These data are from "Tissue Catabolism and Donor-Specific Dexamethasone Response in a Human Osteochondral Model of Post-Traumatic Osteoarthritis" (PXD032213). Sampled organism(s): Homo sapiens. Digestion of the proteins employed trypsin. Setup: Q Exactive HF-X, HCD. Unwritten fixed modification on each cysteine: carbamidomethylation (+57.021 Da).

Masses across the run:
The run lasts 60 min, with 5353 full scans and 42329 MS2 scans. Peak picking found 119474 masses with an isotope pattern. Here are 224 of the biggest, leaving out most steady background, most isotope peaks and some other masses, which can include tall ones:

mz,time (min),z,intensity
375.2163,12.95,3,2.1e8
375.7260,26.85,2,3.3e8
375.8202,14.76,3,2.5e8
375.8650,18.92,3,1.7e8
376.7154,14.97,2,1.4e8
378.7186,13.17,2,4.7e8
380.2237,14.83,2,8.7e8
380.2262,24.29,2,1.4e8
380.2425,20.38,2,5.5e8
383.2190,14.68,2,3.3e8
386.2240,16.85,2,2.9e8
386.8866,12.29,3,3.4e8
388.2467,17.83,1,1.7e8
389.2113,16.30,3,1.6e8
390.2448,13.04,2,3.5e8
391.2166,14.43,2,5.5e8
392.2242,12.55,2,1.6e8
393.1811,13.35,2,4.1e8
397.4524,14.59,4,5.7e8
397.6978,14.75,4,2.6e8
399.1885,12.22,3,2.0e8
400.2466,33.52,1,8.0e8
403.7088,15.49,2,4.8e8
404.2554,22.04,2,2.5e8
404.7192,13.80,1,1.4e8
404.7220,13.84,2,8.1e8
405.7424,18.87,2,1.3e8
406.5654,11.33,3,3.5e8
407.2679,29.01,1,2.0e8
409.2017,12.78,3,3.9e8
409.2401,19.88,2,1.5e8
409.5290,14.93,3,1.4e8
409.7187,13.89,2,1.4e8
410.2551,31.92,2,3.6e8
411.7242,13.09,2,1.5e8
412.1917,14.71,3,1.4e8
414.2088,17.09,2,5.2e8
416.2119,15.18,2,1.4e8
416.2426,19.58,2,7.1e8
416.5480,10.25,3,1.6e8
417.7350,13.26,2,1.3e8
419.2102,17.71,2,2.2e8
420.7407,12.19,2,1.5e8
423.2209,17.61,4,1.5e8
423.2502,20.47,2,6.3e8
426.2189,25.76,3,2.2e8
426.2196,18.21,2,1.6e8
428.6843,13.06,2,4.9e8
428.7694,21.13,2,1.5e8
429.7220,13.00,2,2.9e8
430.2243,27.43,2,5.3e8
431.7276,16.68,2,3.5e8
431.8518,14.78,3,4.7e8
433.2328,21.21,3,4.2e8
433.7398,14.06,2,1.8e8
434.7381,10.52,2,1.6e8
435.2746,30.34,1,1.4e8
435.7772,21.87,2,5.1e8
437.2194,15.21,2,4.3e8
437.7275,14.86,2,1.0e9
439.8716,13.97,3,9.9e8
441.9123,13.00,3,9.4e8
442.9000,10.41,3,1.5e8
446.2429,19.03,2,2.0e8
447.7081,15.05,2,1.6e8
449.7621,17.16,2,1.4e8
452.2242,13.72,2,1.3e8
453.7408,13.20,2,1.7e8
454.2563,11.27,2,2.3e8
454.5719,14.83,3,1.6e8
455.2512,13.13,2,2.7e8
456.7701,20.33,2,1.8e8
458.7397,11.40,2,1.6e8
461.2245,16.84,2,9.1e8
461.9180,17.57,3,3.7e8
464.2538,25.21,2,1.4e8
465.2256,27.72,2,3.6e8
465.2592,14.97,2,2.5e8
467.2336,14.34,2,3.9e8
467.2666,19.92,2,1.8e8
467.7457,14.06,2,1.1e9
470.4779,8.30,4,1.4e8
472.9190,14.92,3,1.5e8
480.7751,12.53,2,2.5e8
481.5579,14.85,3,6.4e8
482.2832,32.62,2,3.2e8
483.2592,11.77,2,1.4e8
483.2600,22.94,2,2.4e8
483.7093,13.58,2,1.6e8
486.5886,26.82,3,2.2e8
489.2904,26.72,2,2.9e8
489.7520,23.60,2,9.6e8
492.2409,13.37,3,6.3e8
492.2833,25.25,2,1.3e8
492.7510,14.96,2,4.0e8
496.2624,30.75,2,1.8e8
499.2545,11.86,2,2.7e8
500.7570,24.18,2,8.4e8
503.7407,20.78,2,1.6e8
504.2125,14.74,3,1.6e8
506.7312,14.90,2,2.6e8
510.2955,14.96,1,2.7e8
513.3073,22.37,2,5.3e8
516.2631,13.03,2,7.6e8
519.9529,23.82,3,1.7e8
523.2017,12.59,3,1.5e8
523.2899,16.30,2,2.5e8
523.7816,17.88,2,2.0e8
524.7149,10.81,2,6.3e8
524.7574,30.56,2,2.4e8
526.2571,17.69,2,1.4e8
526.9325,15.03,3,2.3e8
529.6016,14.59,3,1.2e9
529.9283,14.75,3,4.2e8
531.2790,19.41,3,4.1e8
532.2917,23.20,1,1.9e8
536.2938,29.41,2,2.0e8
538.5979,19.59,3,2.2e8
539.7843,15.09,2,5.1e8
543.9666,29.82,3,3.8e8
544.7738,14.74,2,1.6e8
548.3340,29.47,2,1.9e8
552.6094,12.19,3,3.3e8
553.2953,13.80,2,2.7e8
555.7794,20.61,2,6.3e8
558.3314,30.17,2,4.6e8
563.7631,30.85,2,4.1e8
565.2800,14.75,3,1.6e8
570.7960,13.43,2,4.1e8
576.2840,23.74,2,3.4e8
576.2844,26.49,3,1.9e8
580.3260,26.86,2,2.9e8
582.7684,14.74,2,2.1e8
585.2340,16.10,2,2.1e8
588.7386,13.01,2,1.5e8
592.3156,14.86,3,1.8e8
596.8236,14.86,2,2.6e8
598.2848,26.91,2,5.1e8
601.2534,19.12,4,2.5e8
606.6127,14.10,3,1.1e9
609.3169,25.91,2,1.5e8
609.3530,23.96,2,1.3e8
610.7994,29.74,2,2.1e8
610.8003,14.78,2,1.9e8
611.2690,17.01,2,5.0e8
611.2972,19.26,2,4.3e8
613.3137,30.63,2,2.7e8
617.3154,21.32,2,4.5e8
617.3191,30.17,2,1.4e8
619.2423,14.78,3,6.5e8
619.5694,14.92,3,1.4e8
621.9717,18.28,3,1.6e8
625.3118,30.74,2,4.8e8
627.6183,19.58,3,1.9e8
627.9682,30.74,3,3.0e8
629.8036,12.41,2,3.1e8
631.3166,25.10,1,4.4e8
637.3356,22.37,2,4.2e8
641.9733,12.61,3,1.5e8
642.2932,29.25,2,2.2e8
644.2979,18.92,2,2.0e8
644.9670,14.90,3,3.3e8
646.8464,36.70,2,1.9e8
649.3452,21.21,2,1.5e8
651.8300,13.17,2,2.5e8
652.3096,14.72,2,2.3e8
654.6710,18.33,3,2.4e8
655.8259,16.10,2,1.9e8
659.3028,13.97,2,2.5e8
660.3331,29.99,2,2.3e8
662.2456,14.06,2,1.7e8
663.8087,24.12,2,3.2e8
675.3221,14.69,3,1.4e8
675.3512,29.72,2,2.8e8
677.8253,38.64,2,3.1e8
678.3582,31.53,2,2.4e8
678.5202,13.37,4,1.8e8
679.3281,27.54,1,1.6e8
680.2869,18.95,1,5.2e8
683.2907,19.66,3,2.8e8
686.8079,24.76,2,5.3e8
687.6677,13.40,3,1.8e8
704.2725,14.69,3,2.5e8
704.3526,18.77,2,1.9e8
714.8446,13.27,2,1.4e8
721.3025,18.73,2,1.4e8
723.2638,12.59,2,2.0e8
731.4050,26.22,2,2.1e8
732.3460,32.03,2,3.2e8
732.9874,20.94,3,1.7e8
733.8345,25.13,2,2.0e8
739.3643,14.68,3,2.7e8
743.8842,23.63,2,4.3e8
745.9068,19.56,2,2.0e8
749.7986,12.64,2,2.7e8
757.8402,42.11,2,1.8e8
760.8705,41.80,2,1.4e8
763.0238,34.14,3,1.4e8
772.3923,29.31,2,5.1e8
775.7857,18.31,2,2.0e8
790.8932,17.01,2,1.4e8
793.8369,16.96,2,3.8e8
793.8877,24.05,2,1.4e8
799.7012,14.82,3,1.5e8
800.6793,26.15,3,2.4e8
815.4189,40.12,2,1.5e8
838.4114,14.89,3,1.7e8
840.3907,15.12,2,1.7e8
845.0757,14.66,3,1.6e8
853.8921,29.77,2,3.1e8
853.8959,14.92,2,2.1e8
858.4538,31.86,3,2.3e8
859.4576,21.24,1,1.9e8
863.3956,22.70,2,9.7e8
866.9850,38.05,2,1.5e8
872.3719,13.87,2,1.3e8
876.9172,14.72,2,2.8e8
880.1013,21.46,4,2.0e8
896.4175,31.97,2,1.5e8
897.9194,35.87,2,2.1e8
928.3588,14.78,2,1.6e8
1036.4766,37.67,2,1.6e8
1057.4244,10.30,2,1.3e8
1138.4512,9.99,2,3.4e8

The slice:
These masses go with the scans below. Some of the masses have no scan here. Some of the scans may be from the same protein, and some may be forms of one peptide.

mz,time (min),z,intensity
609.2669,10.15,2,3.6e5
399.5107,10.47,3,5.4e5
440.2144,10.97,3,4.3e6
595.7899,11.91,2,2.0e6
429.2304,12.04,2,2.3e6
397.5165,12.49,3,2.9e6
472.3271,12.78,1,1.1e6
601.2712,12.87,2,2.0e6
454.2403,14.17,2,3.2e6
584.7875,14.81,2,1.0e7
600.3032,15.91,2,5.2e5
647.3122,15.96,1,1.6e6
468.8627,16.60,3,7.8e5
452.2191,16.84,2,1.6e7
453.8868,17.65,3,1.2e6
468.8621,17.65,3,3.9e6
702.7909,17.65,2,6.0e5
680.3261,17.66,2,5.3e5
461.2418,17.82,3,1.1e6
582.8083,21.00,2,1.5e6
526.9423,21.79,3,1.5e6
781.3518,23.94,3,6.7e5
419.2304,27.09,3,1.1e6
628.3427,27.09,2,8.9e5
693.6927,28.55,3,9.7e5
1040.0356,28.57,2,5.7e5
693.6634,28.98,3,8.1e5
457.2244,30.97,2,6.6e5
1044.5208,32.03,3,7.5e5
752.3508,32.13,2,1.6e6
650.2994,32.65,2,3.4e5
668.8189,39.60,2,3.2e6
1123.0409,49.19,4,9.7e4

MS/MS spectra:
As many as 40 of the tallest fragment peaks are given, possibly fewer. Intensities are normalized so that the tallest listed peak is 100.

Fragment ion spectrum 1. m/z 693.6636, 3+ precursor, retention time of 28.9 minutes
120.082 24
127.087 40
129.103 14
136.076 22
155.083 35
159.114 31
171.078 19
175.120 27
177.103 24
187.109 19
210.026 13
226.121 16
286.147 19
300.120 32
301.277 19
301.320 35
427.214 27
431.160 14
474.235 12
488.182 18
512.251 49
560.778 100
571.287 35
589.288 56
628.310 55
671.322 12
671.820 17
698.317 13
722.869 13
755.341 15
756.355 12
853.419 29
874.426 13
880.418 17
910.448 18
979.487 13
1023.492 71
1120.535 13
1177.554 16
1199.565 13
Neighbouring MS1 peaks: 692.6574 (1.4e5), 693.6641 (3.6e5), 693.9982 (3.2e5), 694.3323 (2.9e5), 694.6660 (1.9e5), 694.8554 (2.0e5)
What each peak is:
| m/z | ion |
|---|---|
| 120.082 | imm F |
| 127.087 | internal GP-CO |
| 155.083 | internal GP |
| 171.078 | internal P[Oxidation]G |
| 175.120 | y1 |
| 177.103 | a2 |
| 226.121 | internal PQ |
| 286.147 | y5^2 |
| 300.120 | internal P[Oxidation]GE |
| 427.214 | y8^2 |
| 431.160 | internal P[Oxidation]GEM |
| 474.235 | y4 |
| 488.182 | internal P[Oxidation]GEMG |
| 512.251 | y10^2 |
| 560.778 | y11^2 |
| 571.287 | y5 |
| 589.288 | y12^2 |
| 628.310 | y6 |
| 722.869 | y15^2 |
| 853.419 | y8 |
| 910.448 | y9 |
| 1023.492 | y10 |
| 1120.535 | y11 |
| 1177.554 | y12 |
Interpretation: GFP[Oxidation]GEMGPIGPP[Oxidation]GPQGPP[Oxidation]GER
ID confidence: leaning, 65%
Other possibilities: GFPGEM[Oxidation]GPIGPP[Oxidation]GPQGPP[Oxidation]GER - doubtful, 5%; another sequence or form - doubtful, 30%
These differ only in where the modification sits.

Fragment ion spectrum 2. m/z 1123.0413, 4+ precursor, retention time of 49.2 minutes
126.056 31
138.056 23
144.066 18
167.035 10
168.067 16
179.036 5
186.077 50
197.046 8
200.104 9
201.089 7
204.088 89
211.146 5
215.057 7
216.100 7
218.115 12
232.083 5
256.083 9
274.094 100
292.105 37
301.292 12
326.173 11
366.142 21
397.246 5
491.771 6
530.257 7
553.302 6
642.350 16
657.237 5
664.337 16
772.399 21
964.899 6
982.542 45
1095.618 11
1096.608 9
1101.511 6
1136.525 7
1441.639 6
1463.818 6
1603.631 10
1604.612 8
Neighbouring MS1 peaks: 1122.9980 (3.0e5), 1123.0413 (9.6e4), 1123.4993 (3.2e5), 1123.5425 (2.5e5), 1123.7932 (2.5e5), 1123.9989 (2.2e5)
What each peak is: nothing assigned
Interpretation: not identified

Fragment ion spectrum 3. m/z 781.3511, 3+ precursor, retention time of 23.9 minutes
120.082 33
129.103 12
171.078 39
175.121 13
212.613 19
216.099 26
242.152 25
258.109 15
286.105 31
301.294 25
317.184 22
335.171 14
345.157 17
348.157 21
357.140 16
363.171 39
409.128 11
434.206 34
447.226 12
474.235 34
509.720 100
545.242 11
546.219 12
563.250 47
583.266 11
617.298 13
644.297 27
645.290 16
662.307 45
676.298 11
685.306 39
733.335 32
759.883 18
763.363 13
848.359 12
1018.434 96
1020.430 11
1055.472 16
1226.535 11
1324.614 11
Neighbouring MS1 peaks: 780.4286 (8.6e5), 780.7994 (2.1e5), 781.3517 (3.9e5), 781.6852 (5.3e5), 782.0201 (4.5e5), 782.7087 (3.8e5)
What each peak is:
| m/z | ion |
|---|---|
| 175.121 | y1 |
| 258.109 | b3 |
| 286.105 | internal P[Oxidation]GD |
| 357.140 | internal GEP[Oxidation]G |
| 474.235 | y4 |
| 509.720 | y10^2 |
| 644.297 | y13^2 |
| 662.307 | y6 |
| 733.335 | y7 |
| 848.359 | y8 |
| 1018.434 | y10 |
| 1055.472 | b12 |
| 1324.614 | b15 |
Interpretation: AGELGEAGPSGEP[Oxidation]GVP[Oxidation]GDAGMP[Oxidation]GER
ID confidence: tentative, 40%
Other possibilities: another sequence or form - tentative, 60%

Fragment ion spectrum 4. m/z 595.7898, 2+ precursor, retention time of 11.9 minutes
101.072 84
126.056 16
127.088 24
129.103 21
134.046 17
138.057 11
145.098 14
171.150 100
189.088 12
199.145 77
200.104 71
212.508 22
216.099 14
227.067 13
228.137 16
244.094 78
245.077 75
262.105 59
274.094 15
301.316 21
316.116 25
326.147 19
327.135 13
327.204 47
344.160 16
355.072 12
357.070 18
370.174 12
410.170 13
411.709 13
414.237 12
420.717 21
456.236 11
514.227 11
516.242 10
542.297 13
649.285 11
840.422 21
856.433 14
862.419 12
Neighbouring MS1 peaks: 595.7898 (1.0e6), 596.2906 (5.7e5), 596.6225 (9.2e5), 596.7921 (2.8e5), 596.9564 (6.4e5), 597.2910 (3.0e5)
What each peak is:
| m/z | ion |
|---|---|
| 101.072 | imm Q |
| 134.046 | y1 |
| 171.150 | a2 |
| 199.145 | b2 |
| 200.104 | internal AQ |
| 216.099 | internal QS |
| 228.137 | internal VQ |
| 244.094 | y2-H2O |
| 245.077 | y2-NH3 |
| 262.105 | y2 |
| 316.116 | y3-NH3 |
| 326.147 | internal QSQ-H2O |
| 327.204 | b3 |
| 344.160 | internal QSQ |
| 414.237 | b4 |
| 542.297 | b5 |
| 649.285 | y7 |
| 840.422 | b9-H2O |
Interpretation: VVQSQGTGTAQD
ID confidence: confident, 99%

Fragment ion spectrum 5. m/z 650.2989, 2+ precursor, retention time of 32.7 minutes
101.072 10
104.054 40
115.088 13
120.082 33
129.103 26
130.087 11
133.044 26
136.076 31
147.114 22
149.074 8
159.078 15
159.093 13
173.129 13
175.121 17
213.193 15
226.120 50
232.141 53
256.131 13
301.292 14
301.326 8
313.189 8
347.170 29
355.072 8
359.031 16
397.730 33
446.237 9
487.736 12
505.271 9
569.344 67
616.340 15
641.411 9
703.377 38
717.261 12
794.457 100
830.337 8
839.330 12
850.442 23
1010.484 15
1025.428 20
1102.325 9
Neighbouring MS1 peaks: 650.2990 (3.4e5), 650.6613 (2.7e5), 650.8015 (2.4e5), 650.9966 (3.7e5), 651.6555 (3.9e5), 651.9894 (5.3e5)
What each peak is:
| m/z | ion |
|---|---|
| 104.054 | imm M |
| 120.082 | imm F |
| 133.044 | imm C(cam) |
| 159.078 | b2 |
| 175.121 | y1 |
| 232.141 | y2 |
| 347.170 | y3 |
| 446.237 | y4 |
| 616.340 | y6 |
| 703.377 | y7 |
| 850.442 | y8 |
| 1010.484 | y9 |
Interpretation: TGMCFSGLVN[Deamidated]GR
ID confidence: confident, 99%

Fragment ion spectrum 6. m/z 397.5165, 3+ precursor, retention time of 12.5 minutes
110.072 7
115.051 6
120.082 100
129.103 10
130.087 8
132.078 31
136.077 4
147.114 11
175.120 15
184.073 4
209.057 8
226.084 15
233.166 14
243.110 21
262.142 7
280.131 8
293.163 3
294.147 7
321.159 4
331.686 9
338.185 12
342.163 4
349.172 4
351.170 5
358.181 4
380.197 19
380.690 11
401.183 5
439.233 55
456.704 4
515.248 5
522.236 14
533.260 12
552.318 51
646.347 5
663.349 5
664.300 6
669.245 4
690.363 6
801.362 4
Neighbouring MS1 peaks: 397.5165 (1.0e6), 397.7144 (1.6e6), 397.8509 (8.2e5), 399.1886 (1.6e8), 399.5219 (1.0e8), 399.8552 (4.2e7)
What each peak is:
| m/z | ion |
|---|---|
| 110.072 | imm H |
| 120.082 | imm F |
| 129.103 | y1-H2O |
| 130.087 | y1-NH3 |
| 147.114 | y1 |
| 243.110 | internal GGQ |
| 262.142 | y2 |
| 401.183 | y6^2 |
| 456.704 | y7-NH3^2 |
| 522.236 | y9^2 |
| 664.300 | y5 |
| 801.362 | y6 |
Interpretation: FGGQHCEIDK
ID confidence: confident, 99%

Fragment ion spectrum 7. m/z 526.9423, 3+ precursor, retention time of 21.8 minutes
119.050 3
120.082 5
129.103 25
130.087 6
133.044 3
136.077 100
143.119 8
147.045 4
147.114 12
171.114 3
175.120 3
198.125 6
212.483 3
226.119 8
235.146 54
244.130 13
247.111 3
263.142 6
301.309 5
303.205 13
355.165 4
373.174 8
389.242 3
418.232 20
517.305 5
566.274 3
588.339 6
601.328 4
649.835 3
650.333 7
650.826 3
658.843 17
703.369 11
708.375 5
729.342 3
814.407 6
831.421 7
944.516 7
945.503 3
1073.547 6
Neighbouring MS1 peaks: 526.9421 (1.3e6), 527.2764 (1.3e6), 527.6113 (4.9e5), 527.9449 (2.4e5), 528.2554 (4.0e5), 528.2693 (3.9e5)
What each peak is: nothing assigned
Interpretation: no reliable match

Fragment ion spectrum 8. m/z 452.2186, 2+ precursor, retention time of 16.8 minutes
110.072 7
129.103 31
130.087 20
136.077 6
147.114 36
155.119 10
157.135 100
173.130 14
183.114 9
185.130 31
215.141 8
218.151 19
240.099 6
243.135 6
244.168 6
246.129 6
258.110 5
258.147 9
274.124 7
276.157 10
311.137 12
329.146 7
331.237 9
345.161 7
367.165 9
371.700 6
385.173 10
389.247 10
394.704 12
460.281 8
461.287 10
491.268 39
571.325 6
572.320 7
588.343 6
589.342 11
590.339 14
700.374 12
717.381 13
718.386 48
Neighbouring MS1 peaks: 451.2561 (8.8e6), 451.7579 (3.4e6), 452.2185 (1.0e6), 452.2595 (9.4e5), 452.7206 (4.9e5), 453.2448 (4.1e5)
What each peak is:
| m/z | ion |
|---|---|
| 129.103 | y1-H2O |
| 130.087 | y1-NH3 |
| 147.114 | y1 |
| 218.151 | y2 |
| 331.237 | y3 |
| 345.161 | internal CLA |
| 394.704 | y7^2 |
| 491.268 | y4 |
| 590.339 | y5 |
Interpretation: DD[Dehydrated]TVCLAK
ID confidence: doubtful, 35%
Other possibilities: DDT[Dehydrated]VCLAK - doubtful, 30%; D[Dehydrated]DTVCLAK - doubtful, 25%
These differ only in where the modification sits.

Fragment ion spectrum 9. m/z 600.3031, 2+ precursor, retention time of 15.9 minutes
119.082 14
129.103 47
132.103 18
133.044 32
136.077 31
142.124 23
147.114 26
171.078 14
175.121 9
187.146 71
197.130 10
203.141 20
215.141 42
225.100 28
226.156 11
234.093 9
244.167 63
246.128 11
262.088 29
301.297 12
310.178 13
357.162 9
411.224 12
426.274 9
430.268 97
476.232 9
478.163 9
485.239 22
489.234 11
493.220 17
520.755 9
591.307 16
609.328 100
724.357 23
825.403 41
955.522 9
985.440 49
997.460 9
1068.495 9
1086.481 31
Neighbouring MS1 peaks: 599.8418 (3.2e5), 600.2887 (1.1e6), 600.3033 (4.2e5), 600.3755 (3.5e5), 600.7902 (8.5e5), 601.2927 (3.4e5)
What each peak is:
| m/z | ion |
|---|---|
| 132.103 | y1 |
| 203.141 | y2 |
| 225.100 | b2 |
| 591.307 | p-H2O^2 |
| 997.460 | b9 |
| 1068.495 | b10 |
Interpretation: SHTKEEN[Deamidated]GLAL
ID confidence: doubtful, 25%
Other possibilities: another sequence or form - leaning, 75%

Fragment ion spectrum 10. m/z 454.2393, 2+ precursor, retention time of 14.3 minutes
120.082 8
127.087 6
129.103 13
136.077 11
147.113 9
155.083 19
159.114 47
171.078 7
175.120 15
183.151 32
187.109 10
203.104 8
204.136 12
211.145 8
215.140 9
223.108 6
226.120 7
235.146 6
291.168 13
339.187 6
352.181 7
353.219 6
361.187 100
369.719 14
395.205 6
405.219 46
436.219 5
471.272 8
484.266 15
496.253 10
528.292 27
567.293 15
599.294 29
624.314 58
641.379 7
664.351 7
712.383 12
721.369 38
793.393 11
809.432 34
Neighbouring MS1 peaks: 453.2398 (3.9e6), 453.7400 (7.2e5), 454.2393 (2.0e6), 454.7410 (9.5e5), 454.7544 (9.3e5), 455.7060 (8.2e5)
What each peak is:
| m/z | ion |
|---|---|
| 127.087 | internal PG-CO |
| 136.077 | imm Y |
| 155.083 | internal PG |
| 159.114 | a2 |
| 175.120 | y1 |
| 187.109 | b2 |
| 226.120 | internal PGA |
| 352.181 | y7-H2O^2 |
| 361.187 | y7^2 |
| 395.205 | y3 |
| 496.253 | y4 |
| 567.293 | y5 |
| 624.314 | y6 |
| 721.369 | y7 |
Interpretation: SVPGATGYR
ID confidence: confident, 99%

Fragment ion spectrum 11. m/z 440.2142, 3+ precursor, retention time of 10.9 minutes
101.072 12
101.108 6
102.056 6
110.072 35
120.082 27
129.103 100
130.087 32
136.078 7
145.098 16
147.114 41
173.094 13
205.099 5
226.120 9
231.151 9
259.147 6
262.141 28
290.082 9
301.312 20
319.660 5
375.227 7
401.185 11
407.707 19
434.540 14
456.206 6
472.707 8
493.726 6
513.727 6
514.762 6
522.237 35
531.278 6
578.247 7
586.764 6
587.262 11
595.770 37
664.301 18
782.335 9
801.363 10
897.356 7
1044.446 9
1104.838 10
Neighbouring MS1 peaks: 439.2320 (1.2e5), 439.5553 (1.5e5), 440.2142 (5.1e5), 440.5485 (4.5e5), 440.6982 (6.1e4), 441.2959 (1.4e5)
Compared with scan 6, the neutral mass is about 128.09 Da heavier. Shared peaks include that scan's y1, y2, y5, y6, y6^2 and y9^2.
What each peak is:
| m/z | ion |
|---|---|
| 101.072 | imm Q |
| 101.108 | a1 |
| 102.056 | imm E |
| 110.072 | imm H |
| 120.082 | imm F |
| 129.103 | y1-H2O |
| 130.087 | y1-NH3 |
| 147.114 | y1 |
| 205.099 | internal FG |
| 259.147 | b2-NH3 |
| 262.141 | y2 |
| 290.082 | internal CE |
| 319.660 | b6-NH3^2 |
| 375.227 | y3 |
| 401.185 | y6^2 |
| 434.540 | p-NH3^3 |
| 456.206 | y7-H2O^2 |
| 472.707 | b8^2 |
| 493.726 | y8^2 |
| 513.727 | y9-NH3^2 |
| 522.237 | y9^2 |
| 578.247 | b10-NH3^2 |
| 586.764 | b10^2 |
| 587.262 | y10-NH3^2 |
| 595.770 | y10^2 |
| 664.301 | y5 |
| 801.363 | y6 |
Interpretation: KFGGQHCEIDK
ID confidence: confident, 99%

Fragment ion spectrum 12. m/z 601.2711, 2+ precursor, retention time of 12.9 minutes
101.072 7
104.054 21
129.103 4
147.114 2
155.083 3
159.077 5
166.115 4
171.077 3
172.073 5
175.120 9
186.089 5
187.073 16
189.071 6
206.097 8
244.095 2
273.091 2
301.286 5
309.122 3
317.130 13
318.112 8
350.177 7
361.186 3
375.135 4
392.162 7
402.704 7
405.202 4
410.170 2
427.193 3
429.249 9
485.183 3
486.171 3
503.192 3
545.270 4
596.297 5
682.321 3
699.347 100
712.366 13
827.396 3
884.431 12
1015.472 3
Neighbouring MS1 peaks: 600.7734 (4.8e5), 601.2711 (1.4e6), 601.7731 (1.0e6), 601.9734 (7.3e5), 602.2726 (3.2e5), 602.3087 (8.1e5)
What each peak is:
| m/z | ion |
|---|---|
| 101.072 | imm Q |
| 104.054 | imm M |
| 155.083 | internal PG |
| 159.077 | a2 |
| 175.120 | y1 |
| 186.089 | internal GQ |
| 187.073 | b2 |
| 189.071 | internal MG |
| 317.130 | internal MGQ |
| 318.112 | b3 |
| 350.177 | y7^2 |
| 361.186 | y3 |
| 375.135 | b4 |
| 405.202 | y8-H2O^2 |
| 485.183 | b5-H2O |
| 486.171 | b5-NH3 |
| 503.192 | b5 |
| 545.270 | y5 |
| 682.321 | y7-NH3 |
| 699.347 | y7 |
| 827.396 | y8 |
| 884.431 | y9 |
| 1015.472 | y10 |
Interpretation: GEMGQPGPSGER
ID confidence: confident, 99%

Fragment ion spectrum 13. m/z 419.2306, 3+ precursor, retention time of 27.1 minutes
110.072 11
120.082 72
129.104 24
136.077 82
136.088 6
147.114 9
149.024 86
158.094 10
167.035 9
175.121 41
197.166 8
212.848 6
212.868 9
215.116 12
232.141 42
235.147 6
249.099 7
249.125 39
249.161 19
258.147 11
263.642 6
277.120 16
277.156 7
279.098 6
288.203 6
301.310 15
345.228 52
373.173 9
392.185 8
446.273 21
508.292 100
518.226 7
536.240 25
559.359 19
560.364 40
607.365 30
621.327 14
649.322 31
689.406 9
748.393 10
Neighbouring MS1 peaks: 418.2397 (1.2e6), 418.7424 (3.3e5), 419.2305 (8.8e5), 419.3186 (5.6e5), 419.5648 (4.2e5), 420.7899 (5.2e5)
What each peak is:
| m/z | ion |
|---|---|
| 136.077 | imm Y |
| 158.094 | y1-NH3 |
| 175.121 | y1 |
| 215.116 | y2-NH3 |
| 232.141 | y2 |
| 249.161 | internal YI-CO |
| 258.147 | b2 |
| 277.156 | internal YI |
| 279.098 | internal DY |
| 345.228 | y3 |
| 373.173 | b3 |
| 392.185 | internal DYI |
| 508.292 | y4 |
| 518.226 | b4-H2O |
| 536.240 | b4 |
| 607.365 | y5 |
| 621.327 | a5 |
| 649.322 | b5 |
| 748.393 | b6 |
Interpretation: KEDYIVYLGR
ID confidence: confident, 99%

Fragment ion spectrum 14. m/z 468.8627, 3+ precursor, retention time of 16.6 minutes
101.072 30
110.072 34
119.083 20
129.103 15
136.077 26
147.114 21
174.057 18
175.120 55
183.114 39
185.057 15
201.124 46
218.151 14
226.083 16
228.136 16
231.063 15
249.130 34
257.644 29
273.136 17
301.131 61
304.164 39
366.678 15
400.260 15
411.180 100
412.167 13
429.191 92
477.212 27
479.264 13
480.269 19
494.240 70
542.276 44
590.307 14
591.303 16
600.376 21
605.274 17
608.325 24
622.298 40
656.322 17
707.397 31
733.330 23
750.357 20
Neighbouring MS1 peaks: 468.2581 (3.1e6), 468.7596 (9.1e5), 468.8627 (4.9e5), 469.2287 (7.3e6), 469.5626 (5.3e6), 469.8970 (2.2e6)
What each peak is: nothing assigned
Interpretation: no confident match

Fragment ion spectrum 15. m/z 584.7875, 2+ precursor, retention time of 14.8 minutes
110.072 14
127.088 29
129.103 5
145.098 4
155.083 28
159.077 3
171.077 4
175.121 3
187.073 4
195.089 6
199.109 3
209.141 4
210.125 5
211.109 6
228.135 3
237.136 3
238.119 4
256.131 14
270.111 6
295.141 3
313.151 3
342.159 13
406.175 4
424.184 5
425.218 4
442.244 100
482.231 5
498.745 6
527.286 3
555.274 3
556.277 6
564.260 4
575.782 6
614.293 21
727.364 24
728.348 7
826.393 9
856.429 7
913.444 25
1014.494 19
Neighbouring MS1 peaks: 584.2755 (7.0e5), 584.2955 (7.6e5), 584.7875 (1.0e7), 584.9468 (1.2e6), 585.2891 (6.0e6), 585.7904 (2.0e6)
What each peak is:
| m/z | ion |
|---|---|
| 127.088 | a2 |
| 155.083 | b2 |
| 159.077 | internal TG |
| 171.077 | internal P[Oxidation]G |
| 175.121 | y1 |
| 187.073 | internal GE |
| 199.109 | internal PT |
| 228.135 | a3 |
| 238.119 | b3-H2O |
| 256.131 | b3 |
| 295.141 | b4-H2O |
| 313.151 | b4 |
| 424.184 | b5-H2O |
| 425.218 | y4-NH3 |
| 442.244 | y4 |
| 498.745 | y10-H2O^2 |
| 556.277 | y11^2 |
| 575.782 | p-H2O^2 |
| 614.293 | y6 |
| 856.429 | y8 |
| 913.444 | y9 |
| 1014.494 | y10 |
Interpretation: GPTGELGDP[Oxidation]GPR
ID confidence: leaning, 70%
Other possibilities: another sequence or form - doubtful, 30%

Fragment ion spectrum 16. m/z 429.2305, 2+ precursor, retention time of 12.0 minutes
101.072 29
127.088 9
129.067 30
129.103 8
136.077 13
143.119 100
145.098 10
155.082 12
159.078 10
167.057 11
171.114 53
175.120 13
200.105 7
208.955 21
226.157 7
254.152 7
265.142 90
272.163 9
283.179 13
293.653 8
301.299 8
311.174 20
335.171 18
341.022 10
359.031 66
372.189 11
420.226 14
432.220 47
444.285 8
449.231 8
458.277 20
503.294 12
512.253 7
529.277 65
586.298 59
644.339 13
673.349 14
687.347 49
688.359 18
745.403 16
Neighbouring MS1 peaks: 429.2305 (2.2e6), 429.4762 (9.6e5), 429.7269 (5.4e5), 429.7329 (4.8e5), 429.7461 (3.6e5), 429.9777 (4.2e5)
What each peak is:
| m/z | ion |
|---|---|
| 127.088 | internal GP-CO |
| 143.119 | a2 |
| 155.082 | internal GP |
| 159.078 | internal TG |
| 171.114 | b2 |
| 175.120 | y1 |
| 254.152 | b3-H2O |
| 265.142 | y5^2 |
| 272.163 | b3 |
| 293.653 | y6^2 |
| 311.174 | b4-H2O |
| 335.171 | y7-H2O^2 |
| 420.226 | p-H2O^2 |
| 432.220 | y4 |
| 512.253 | y5-NH3 |
| 529.277 | y5 |
| 586.298 | y6 |
| 687.347 | y7 |
Interpretation: GLTGPP[Oxidation]GSR
ID confidence: tentative, 60%
Other possibilities: another sequence or form - tentative, 40%

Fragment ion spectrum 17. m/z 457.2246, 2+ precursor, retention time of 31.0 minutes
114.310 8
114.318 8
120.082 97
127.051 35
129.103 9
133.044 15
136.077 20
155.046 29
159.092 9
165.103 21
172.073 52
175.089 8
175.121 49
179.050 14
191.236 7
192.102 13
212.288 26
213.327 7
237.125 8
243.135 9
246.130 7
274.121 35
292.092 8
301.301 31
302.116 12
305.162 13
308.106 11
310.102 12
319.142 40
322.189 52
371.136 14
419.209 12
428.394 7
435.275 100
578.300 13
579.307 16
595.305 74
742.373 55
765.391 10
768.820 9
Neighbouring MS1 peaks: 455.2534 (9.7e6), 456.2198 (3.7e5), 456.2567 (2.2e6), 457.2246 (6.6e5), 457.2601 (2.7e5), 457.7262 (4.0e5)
What each peak is:
| m/z | ion |
|---|---|
| 120.082 | imm F |
| 133.044 | imm C(cam) |
| 155.046 | b2-NH3 |
| 172.073 | b2 |
| 175.121 | y1 |
| 302.116 | b3-NH3 |
| 305.162 | y2-NH3 |
| 308.106 | internal FC |
| 319.142 | b3 |
| 322.189 | y2 |
| 435.275 | y3 |
| 595.305 | y4 |
| 742.373 | y5 |
Interpretation: GNFCLFR
ID confidence: confident, 98%

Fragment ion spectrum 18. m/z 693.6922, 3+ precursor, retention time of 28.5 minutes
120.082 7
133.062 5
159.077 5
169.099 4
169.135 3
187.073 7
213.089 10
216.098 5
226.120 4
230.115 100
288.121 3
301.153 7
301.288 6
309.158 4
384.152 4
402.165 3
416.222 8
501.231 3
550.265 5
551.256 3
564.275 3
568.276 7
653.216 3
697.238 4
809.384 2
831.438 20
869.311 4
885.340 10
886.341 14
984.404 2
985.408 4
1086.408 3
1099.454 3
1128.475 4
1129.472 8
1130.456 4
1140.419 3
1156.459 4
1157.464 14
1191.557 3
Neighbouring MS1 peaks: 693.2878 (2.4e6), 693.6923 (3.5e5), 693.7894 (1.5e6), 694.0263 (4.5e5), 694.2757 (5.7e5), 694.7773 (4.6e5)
What each peak is:
| m/z | ion |
|---|---|
| 216.098 | internal SQ |
| 226.120 | internal PQ |
| 230.115 | internal QT |
| 416.222 | y8^2 |
| 550.265 | b6-H2O |
| 564.275 | y5 |
| 568.276 | b6 |
| 809.384 | b9 |
| 831.438 | y8 |
Interpretation: GPGQEVPGSPQTLPGISSSQR
ID confidence: tentative, 60%
Other possibilities: another sequence or form - tentative, 40%

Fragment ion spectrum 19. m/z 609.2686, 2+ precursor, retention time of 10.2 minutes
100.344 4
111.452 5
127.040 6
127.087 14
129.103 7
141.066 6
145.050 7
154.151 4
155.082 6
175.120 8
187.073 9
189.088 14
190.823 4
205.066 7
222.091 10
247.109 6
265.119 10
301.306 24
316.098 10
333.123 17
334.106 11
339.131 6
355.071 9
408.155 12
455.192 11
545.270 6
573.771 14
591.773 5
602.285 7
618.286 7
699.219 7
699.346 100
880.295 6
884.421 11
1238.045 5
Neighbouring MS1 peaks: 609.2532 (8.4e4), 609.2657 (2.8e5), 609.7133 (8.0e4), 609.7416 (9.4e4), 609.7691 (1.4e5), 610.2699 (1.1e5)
Relative to scan 12, this peptide measures about 15.99 Da heavier. Shared peaks include that scan's b2, y1, y5, y7 and y9. Moved by the same mass: that scan's b3 to 334.106.
What each peak is:
| m/z | ion |
|---|---|
| 127.087 | internal PG-CO |
| 155.082 | internal PG |
| 175.120 | y1 |
| 187.073 | b2 |
| 205.066 | internal M[Oxidation]G |
| 316.098 | b3-H2O |
| 333.123 | internal M[Oxidation]GQ |
| 334.106 | b3 |
| 455.192 | b5-CH4SO |
| 545.270 | y5 |
| 602.285 | y6 |
| 699.346 | y7 |
| 884.421 | y9 |
Interpretation: GEM[Oxidation]GQPGPSGER
ID confidence: confident, 99%

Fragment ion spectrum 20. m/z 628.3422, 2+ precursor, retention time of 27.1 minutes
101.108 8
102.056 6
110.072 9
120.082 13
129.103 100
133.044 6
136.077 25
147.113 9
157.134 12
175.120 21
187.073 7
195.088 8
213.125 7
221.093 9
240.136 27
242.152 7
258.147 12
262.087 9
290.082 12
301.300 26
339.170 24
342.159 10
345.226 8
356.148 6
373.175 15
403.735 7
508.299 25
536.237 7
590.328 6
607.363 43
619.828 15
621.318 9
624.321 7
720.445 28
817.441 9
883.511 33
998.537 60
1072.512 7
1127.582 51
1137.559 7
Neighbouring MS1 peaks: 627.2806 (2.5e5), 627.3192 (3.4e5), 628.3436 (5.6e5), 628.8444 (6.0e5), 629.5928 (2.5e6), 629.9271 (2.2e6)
The same neutral mass as scan 13, at another charge and at about the same time. The peaks in common include scan 13's b2, b3, b4, y1, y3 and y5.
What each peak is:
| m/z | ion |
|---|---|
| 101.108 | a1 |
| 102.056 | imm E |
| 136.077 | imm Y |
| 175.120 | y1 |
| 240.136 | b2-H2O |
| 258.147 | b2 |
| 345.226 | y3 |
| 356.148 | b3-NH3 |
| 373.175 | b3 |
| 536.237 | b4 |
| 607.363 | y5 |
| 619.828 | p-NH3^2 |
| 720.445 | y6 |
| 883.511 | y7 |
| 998.537 | y8 |
| 1127.582 | y9 |
Interpretation: KEDYIVYLGR
ID confidence: confident, 99%

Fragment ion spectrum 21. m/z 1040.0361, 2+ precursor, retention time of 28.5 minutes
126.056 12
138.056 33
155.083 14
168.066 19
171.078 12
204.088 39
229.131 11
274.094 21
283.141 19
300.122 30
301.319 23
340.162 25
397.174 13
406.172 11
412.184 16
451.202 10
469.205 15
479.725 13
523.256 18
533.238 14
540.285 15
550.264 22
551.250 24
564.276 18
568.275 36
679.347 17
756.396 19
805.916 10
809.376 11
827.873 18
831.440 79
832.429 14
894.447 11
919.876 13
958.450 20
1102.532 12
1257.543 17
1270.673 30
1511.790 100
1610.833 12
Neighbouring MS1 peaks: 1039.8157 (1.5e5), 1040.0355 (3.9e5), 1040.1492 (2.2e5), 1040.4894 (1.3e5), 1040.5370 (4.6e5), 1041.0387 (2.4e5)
What each peak is:
| m/z | ion |
|---|---|
| 155.083 | b2 |
| 283.141 | internal PGQ |
| 340.162 | b4 |
| 412.184 | internal PGQE |
| 451.202 | b5-H2O |
| 469.205 | b5 |
| 550.264 | b6-H2O |
| 551.250 | b6-NH3 |
| 564.276 | y5 |
| 568.275 | b6 |
| 679.347 | y13^2 |
| 756.396 | y15^2 |
| 805.916 | y16^2 |
| 809.376 | b9 |
| 831.440 | y8 |
| 1270.673 | y12 |
| 1511.790 | y15 |
| 1610.833 | y16 |
Interpretation: GPGQEVPGSPQTLPGISSSQR
ID confidence: fairly confident, 90%

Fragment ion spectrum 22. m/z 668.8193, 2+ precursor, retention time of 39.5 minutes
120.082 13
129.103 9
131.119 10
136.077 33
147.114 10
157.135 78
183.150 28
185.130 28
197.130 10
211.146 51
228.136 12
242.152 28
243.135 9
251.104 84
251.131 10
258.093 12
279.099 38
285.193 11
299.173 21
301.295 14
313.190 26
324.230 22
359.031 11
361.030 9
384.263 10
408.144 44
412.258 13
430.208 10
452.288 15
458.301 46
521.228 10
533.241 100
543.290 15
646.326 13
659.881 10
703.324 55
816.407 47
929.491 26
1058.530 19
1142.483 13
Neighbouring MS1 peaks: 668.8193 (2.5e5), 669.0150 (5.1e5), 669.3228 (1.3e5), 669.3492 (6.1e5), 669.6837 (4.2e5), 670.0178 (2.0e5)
What each peak is:
| m/z | ion |
|---|---|
| 136.077 | imm Y |
| 251.104 | a2 |
| 279.099 | b2 |
| 408.144 | b3 |
| 430.208 | y4 |
| 521.228 | b4 |
| 543.290 | y5 |
| 703.324 | y6 |
| 816.407 | y7 |
| 929.491 | y8 |
| 1058.530 | y9 |
Interpretation: DYELLCLD[Dehydrated]GTR
ID confidence: tentative, 45%
Other possibilities: DYELLCLDGT[Dehydrated]R - tentative, 40%
These differ only in where the modification sits.

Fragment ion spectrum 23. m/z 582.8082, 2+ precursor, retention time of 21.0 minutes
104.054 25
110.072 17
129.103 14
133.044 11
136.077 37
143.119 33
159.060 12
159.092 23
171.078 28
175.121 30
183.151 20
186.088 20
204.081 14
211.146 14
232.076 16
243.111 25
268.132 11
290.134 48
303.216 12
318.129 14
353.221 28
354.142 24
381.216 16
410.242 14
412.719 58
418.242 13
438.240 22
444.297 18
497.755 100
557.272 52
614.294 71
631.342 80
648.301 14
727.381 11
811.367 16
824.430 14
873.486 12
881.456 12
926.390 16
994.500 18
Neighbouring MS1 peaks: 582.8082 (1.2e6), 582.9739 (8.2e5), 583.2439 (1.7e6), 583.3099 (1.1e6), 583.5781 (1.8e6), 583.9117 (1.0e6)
What each peak is:
| m/z | ion |
|---|---|
| 143.119 | a2 |
| 171.078 | internal P[Oxidation]G |
| 175.121 | y1 |
| 183.151 | internal PL-CO |
| 211.146 | internal PL |
| 268.132 | internal P[Oxidation]GP |
| 381.216 | internal LP[Oxidation]GP |
| 410.242 | a5 |
| 412.719 | y8^2 |
| 438.240 | b5 |
| 497.755 | y10^2 |
| 557.272 | y5 |
| 614.294 | y6 |
| 727.381 | y7 |
| 824.430 | y8 |
| 881.456 | y9 |
| 994.500 | y10 |
Interpretation: GLP[Oxidation]GPLGPP[Oxidation]GDR
ID confidence: leaning, 70%
Other possibilities: another sequence or form - doubtful, 30%

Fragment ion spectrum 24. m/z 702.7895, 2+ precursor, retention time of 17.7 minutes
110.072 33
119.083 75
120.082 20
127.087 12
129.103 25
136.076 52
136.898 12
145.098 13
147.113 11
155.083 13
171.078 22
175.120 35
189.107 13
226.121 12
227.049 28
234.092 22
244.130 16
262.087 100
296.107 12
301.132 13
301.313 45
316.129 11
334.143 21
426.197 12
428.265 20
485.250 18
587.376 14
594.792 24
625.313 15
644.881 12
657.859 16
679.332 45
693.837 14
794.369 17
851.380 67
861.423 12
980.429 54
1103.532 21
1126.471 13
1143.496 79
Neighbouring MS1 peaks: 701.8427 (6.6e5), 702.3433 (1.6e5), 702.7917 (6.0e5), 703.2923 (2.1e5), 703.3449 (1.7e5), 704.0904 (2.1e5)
What each peak is:
| m/z | ion |
|---|---|
| 110.072 | imm H |
| 120.082 | imm F |
| 136.076 | imm Y |
| 175.120 | y1 |
| 234.092 | a2 |
| 262.087 | b2 |
| 426.197 | y7^2 |
| 485.250 | y3 |
| 679.332 | y5 |
| 794.369 | y6 |
| 851.380 | y7 |
| 980.429 | y8 |
| 1126.471 | y9-NH3 |
| 1143.496 | y9 |
Interpretation: TCYEGN[Deamidated]GHFYR
ID confidence: confident, 99%

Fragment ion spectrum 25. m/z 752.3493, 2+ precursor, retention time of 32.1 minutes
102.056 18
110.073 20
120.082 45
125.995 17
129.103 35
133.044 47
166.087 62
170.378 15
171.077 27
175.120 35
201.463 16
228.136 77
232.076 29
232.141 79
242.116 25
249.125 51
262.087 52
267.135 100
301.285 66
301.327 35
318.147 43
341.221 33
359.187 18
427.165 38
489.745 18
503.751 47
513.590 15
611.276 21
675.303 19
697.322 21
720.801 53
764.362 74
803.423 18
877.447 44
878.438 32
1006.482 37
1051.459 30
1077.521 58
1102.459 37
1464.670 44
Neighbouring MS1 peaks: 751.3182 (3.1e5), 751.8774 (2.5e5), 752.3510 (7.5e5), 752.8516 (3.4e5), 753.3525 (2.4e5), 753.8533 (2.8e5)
What each peak is:
| m/z | ion |
|---|---|
| 102.056 | imm E |
| 120.082 | imm F |
| 133.044 | imm C(cam) |
| 166.087 | y1 |
| 249.125 | y2-H2O |
| 267.135 | y2 |
| 427.165 | y3 |
| 503.751 | b9^2 |
| 764.362 | b7 |
| 877.447 | b8 |
| 1006.482 | b9 |
| 1077.521 | b10 |
Interpretation: KCSTSSLLEACTF
ID confidence: confident, 99%

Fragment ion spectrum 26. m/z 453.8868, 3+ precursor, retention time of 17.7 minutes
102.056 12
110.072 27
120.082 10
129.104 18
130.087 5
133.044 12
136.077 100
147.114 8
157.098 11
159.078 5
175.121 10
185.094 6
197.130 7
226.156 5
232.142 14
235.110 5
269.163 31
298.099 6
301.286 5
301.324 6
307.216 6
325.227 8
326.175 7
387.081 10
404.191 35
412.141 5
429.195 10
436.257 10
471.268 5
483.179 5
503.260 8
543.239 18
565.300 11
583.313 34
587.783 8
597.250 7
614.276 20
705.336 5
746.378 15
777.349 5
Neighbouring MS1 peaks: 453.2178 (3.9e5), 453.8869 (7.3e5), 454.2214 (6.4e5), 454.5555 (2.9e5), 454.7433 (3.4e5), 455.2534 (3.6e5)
What each peak is:
| m/z | ion |
|---|---|
| 102.056 | imm E |
| 110.072 | imm H |
| 133.044 | imm C(cam) |
| 136.077 | imm Y |
| 197.130 | internal PV |
| 226.156 | b2 |
| 235.110 | internal YA |
| 269.163 | y2 |
| 298.099 | internal CH |
| 307.216 | b3-H2O |
| 325.227 | b3 |
| 326.175 | internal PVE |
| 412.141 | internal NCH |
| 429.195 | y3 |
| 436.257 | b4-H2O |
| 483.179 | internal ANCH |
| 543.239 | y4 |
| 565.300 | b5-H2O |
| 583.313 | b5 |
| 597.250 | y5-NH3 |
| 614.276 | y5 |
| 746.378 | b6 |
Interpretation: KPVEEYANCHL
ID confidence: confident, 99%

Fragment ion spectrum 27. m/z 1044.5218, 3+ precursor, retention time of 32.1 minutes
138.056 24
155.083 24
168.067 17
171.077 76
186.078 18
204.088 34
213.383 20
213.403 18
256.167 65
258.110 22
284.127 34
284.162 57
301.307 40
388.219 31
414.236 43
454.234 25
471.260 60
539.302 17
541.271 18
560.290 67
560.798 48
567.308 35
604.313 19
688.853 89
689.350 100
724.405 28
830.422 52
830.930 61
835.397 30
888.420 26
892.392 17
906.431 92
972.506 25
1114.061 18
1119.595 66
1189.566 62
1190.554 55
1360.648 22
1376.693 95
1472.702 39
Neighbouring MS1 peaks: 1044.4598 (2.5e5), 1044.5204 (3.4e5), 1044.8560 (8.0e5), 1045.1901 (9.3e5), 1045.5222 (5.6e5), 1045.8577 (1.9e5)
What each peak is:
| m/z | ion |
|---|---|
| 155.083 | b2 |
| 171.077 | internal GP[Oxidation] |
| 258.110 | internal P[Oxidation]GS |
| 284.127 | internal PGE |
| 284.162 | internal P[Oxidation]GL |
| 414.236 | y4 |
| 454.234 | y5-NH3 |
| 471.260 | y5 |
| 560.290 | y12^2 |
| 688.853 | y15^2 |
| 689.350 | y15^2 13C |
| 724.405 | y8 |
| 830.422 | y18^2 |
| 830.930 | y18^2 13C |
| 835.397 | b10 |
| 888.420 | b11-H2O |
| 906.431 | b11 |
| 1119.595 | y12 |
| 1189.566 | b14 |
| 1376.693 | y15 |
| 1472.702 | b17 |
Interpretation: GPPGP[Oxidation]GEGGIAPGEP[Oxidation]GLP[Oxidation]GLP[Oxidation]GSP[Oxidation]GPQGPVGPP[Oxidation]GK
ID confidence: doubtful, 15%
Other possibilities: GPP[Oxidation]GPGEGGIAPGEP[Oxidation]GLP[Oxidation]GLP[Oxidation]GSP[Oxidation]GPQGPVGPP[Oxidation]GK - doubtful, 15%; another sequence or form - leaning, 70%
These differ only in where the modification sits.

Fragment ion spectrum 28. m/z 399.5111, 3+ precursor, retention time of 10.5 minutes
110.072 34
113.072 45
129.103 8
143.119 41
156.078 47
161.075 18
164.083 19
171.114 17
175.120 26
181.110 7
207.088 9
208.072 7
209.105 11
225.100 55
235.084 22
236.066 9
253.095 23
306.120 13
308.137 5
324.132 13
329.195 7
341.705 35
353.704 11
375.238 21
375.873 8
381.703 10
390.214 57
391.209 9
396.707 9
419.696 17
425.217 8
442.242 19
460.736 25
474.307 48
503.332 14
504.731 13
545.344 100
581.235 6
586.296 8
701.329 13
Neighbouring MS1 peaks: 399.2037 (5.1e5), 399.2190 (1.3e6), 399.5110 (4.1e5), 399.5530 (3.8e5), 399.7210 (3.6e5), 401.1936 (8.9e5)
What each peak is:
| m/z | ion |
|---|---|
| 110.072 | imm H |
| 161.075 | a2 |
| 175.120 | y1 |
| 306.120 | b6^2 |
| 329.195 | y3 |
| 419.696 | y8^2 |
| 504.731 | y10^2 |
| 586.296 | y6 |
| 701.329 | y7 |
Interpretation: GMP[Oxidation]GHN[Deamidated]GEAGPR
ID confidence: tentative, 50%
Other possibilities: another sequence or form - tentative, 50%

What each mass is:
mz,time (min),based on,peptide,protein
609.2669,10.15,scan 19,GEM[Oxidation]GQPGPSGER,COL7A1
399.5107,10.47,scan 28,GMP[Oxidation]GHN[Deamidated]GEAGPR (uncertain),"COL10A1, if the peptide is right"
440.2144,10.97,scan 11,KFGGQHCEIDK,PLAU
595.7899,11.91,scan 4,VVQSQGTGTAQD,COL7A1
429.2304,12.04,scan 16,GLTGPP[Oxidation]GSR (uncertain),"COL7A1, if the peptide is right"
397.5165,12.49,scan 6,FGGQHCEIDK,PLAU
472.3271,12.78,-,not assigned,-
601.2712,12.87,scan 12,GEMGQPGPSGER,COL7A1
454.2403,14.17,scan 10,SVPGATGYR,COL7A1
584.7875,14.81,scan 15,GPTGELGDP[Oxidation]GPR (uncertain),"COL9A3, if the peptide is right"
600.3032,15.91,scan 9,SHTKEEN[Deamidated]GLAL (only a guess),"PLAU, if the peptide is right"
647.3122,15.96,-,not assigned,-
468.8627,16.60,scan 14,not assigned,-
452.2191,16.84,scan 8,DD[Dehydrated]TVCLAK (site uncertain),TF
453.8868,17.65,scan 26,KPVEEYANCHL,TF
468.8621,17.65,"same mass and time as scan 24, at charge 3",TCYEGN[Deamidated]GHFYR,PLAU
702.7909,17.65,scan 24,TCYEGN[Deamidated]GHFYR,PLAU
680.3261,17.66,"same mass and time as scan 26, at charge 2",KPVEEYANCHL,TF
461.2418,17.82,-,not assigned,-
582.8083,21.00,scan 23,GLP[Oxidation]GPLGPP[Oxidation]GDR (uncertain),"COL9A3, if the peptide is right"
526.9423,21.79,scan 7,not assigned,-
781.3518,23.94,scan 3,AGELGEAGPSGEP[Oxidation]GVP[Oxidation]GDAGMP[Oxidation]GER (only a guess),"COL9A3, if the peptide is right"
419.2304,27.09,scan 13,KEDYIVYLGR,PLAU
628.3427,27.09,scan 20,KEDYIVYLGR,PLAU
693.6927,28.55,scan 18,GPGQEVPGSPQTLPGISSSQR (uncertain),"COL7A1, if the peptide is right"
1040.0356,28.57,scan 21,GPGQEVPGSPQTLPGISSSQR,COL7A1
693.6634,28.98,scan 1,GFP[Oxidation]GEMGPIGPP[Oxidation]GPQGPP[Oxidation]GER (uncertain),"COL10A1, if the peptide is right"
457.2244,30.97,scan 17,GNFCLFR,TF
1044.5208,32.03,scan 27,GPPGP[Oxidation]GEGGIAPGEP[Oxidation]GLP[Oxidation]GLP[Oxidation]GSP[Oxidation]GPQGPVGPP[Oxidation]GK (only a guess),"COL7A1, if the peptide is right"
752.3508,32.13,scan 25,KCSTSSLLEACTF,TF
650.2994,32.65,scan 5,TGMCFSGLVN[Deamidated]GR,FBN2
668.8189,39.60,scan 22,DYELLCLD[Dehydrated]GTR (site uncertain),TF
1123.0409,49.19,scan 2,not assigned,-

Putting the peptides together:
- Scans 4, 10, 12, 19 and 21: 4 peptides of Collagen alpha-1(VII) chain (COL7A1, Q02388). These scans cover residues 349-357, 994-1014, 2413-2424 and 2933-2944 of its 2944 residues. Scans 16, 18 and 27 may belong here too.
- Scans 6, 11, 13, 20 and 24: 4 peptides of Urokinase-type plasminogen activator (PLAU, P00749). These scans cover residues 56-66, 69-79 and 232-241 of its 431 residues. Scan 9 may belong here too.
- Scans 8, 17, 22, 25 and 26: 5 peptides of Serotransferrin (TF, P02787). These scans cover residues 577-598, 636-642, 652-659 and 683-695 of its 698 residues.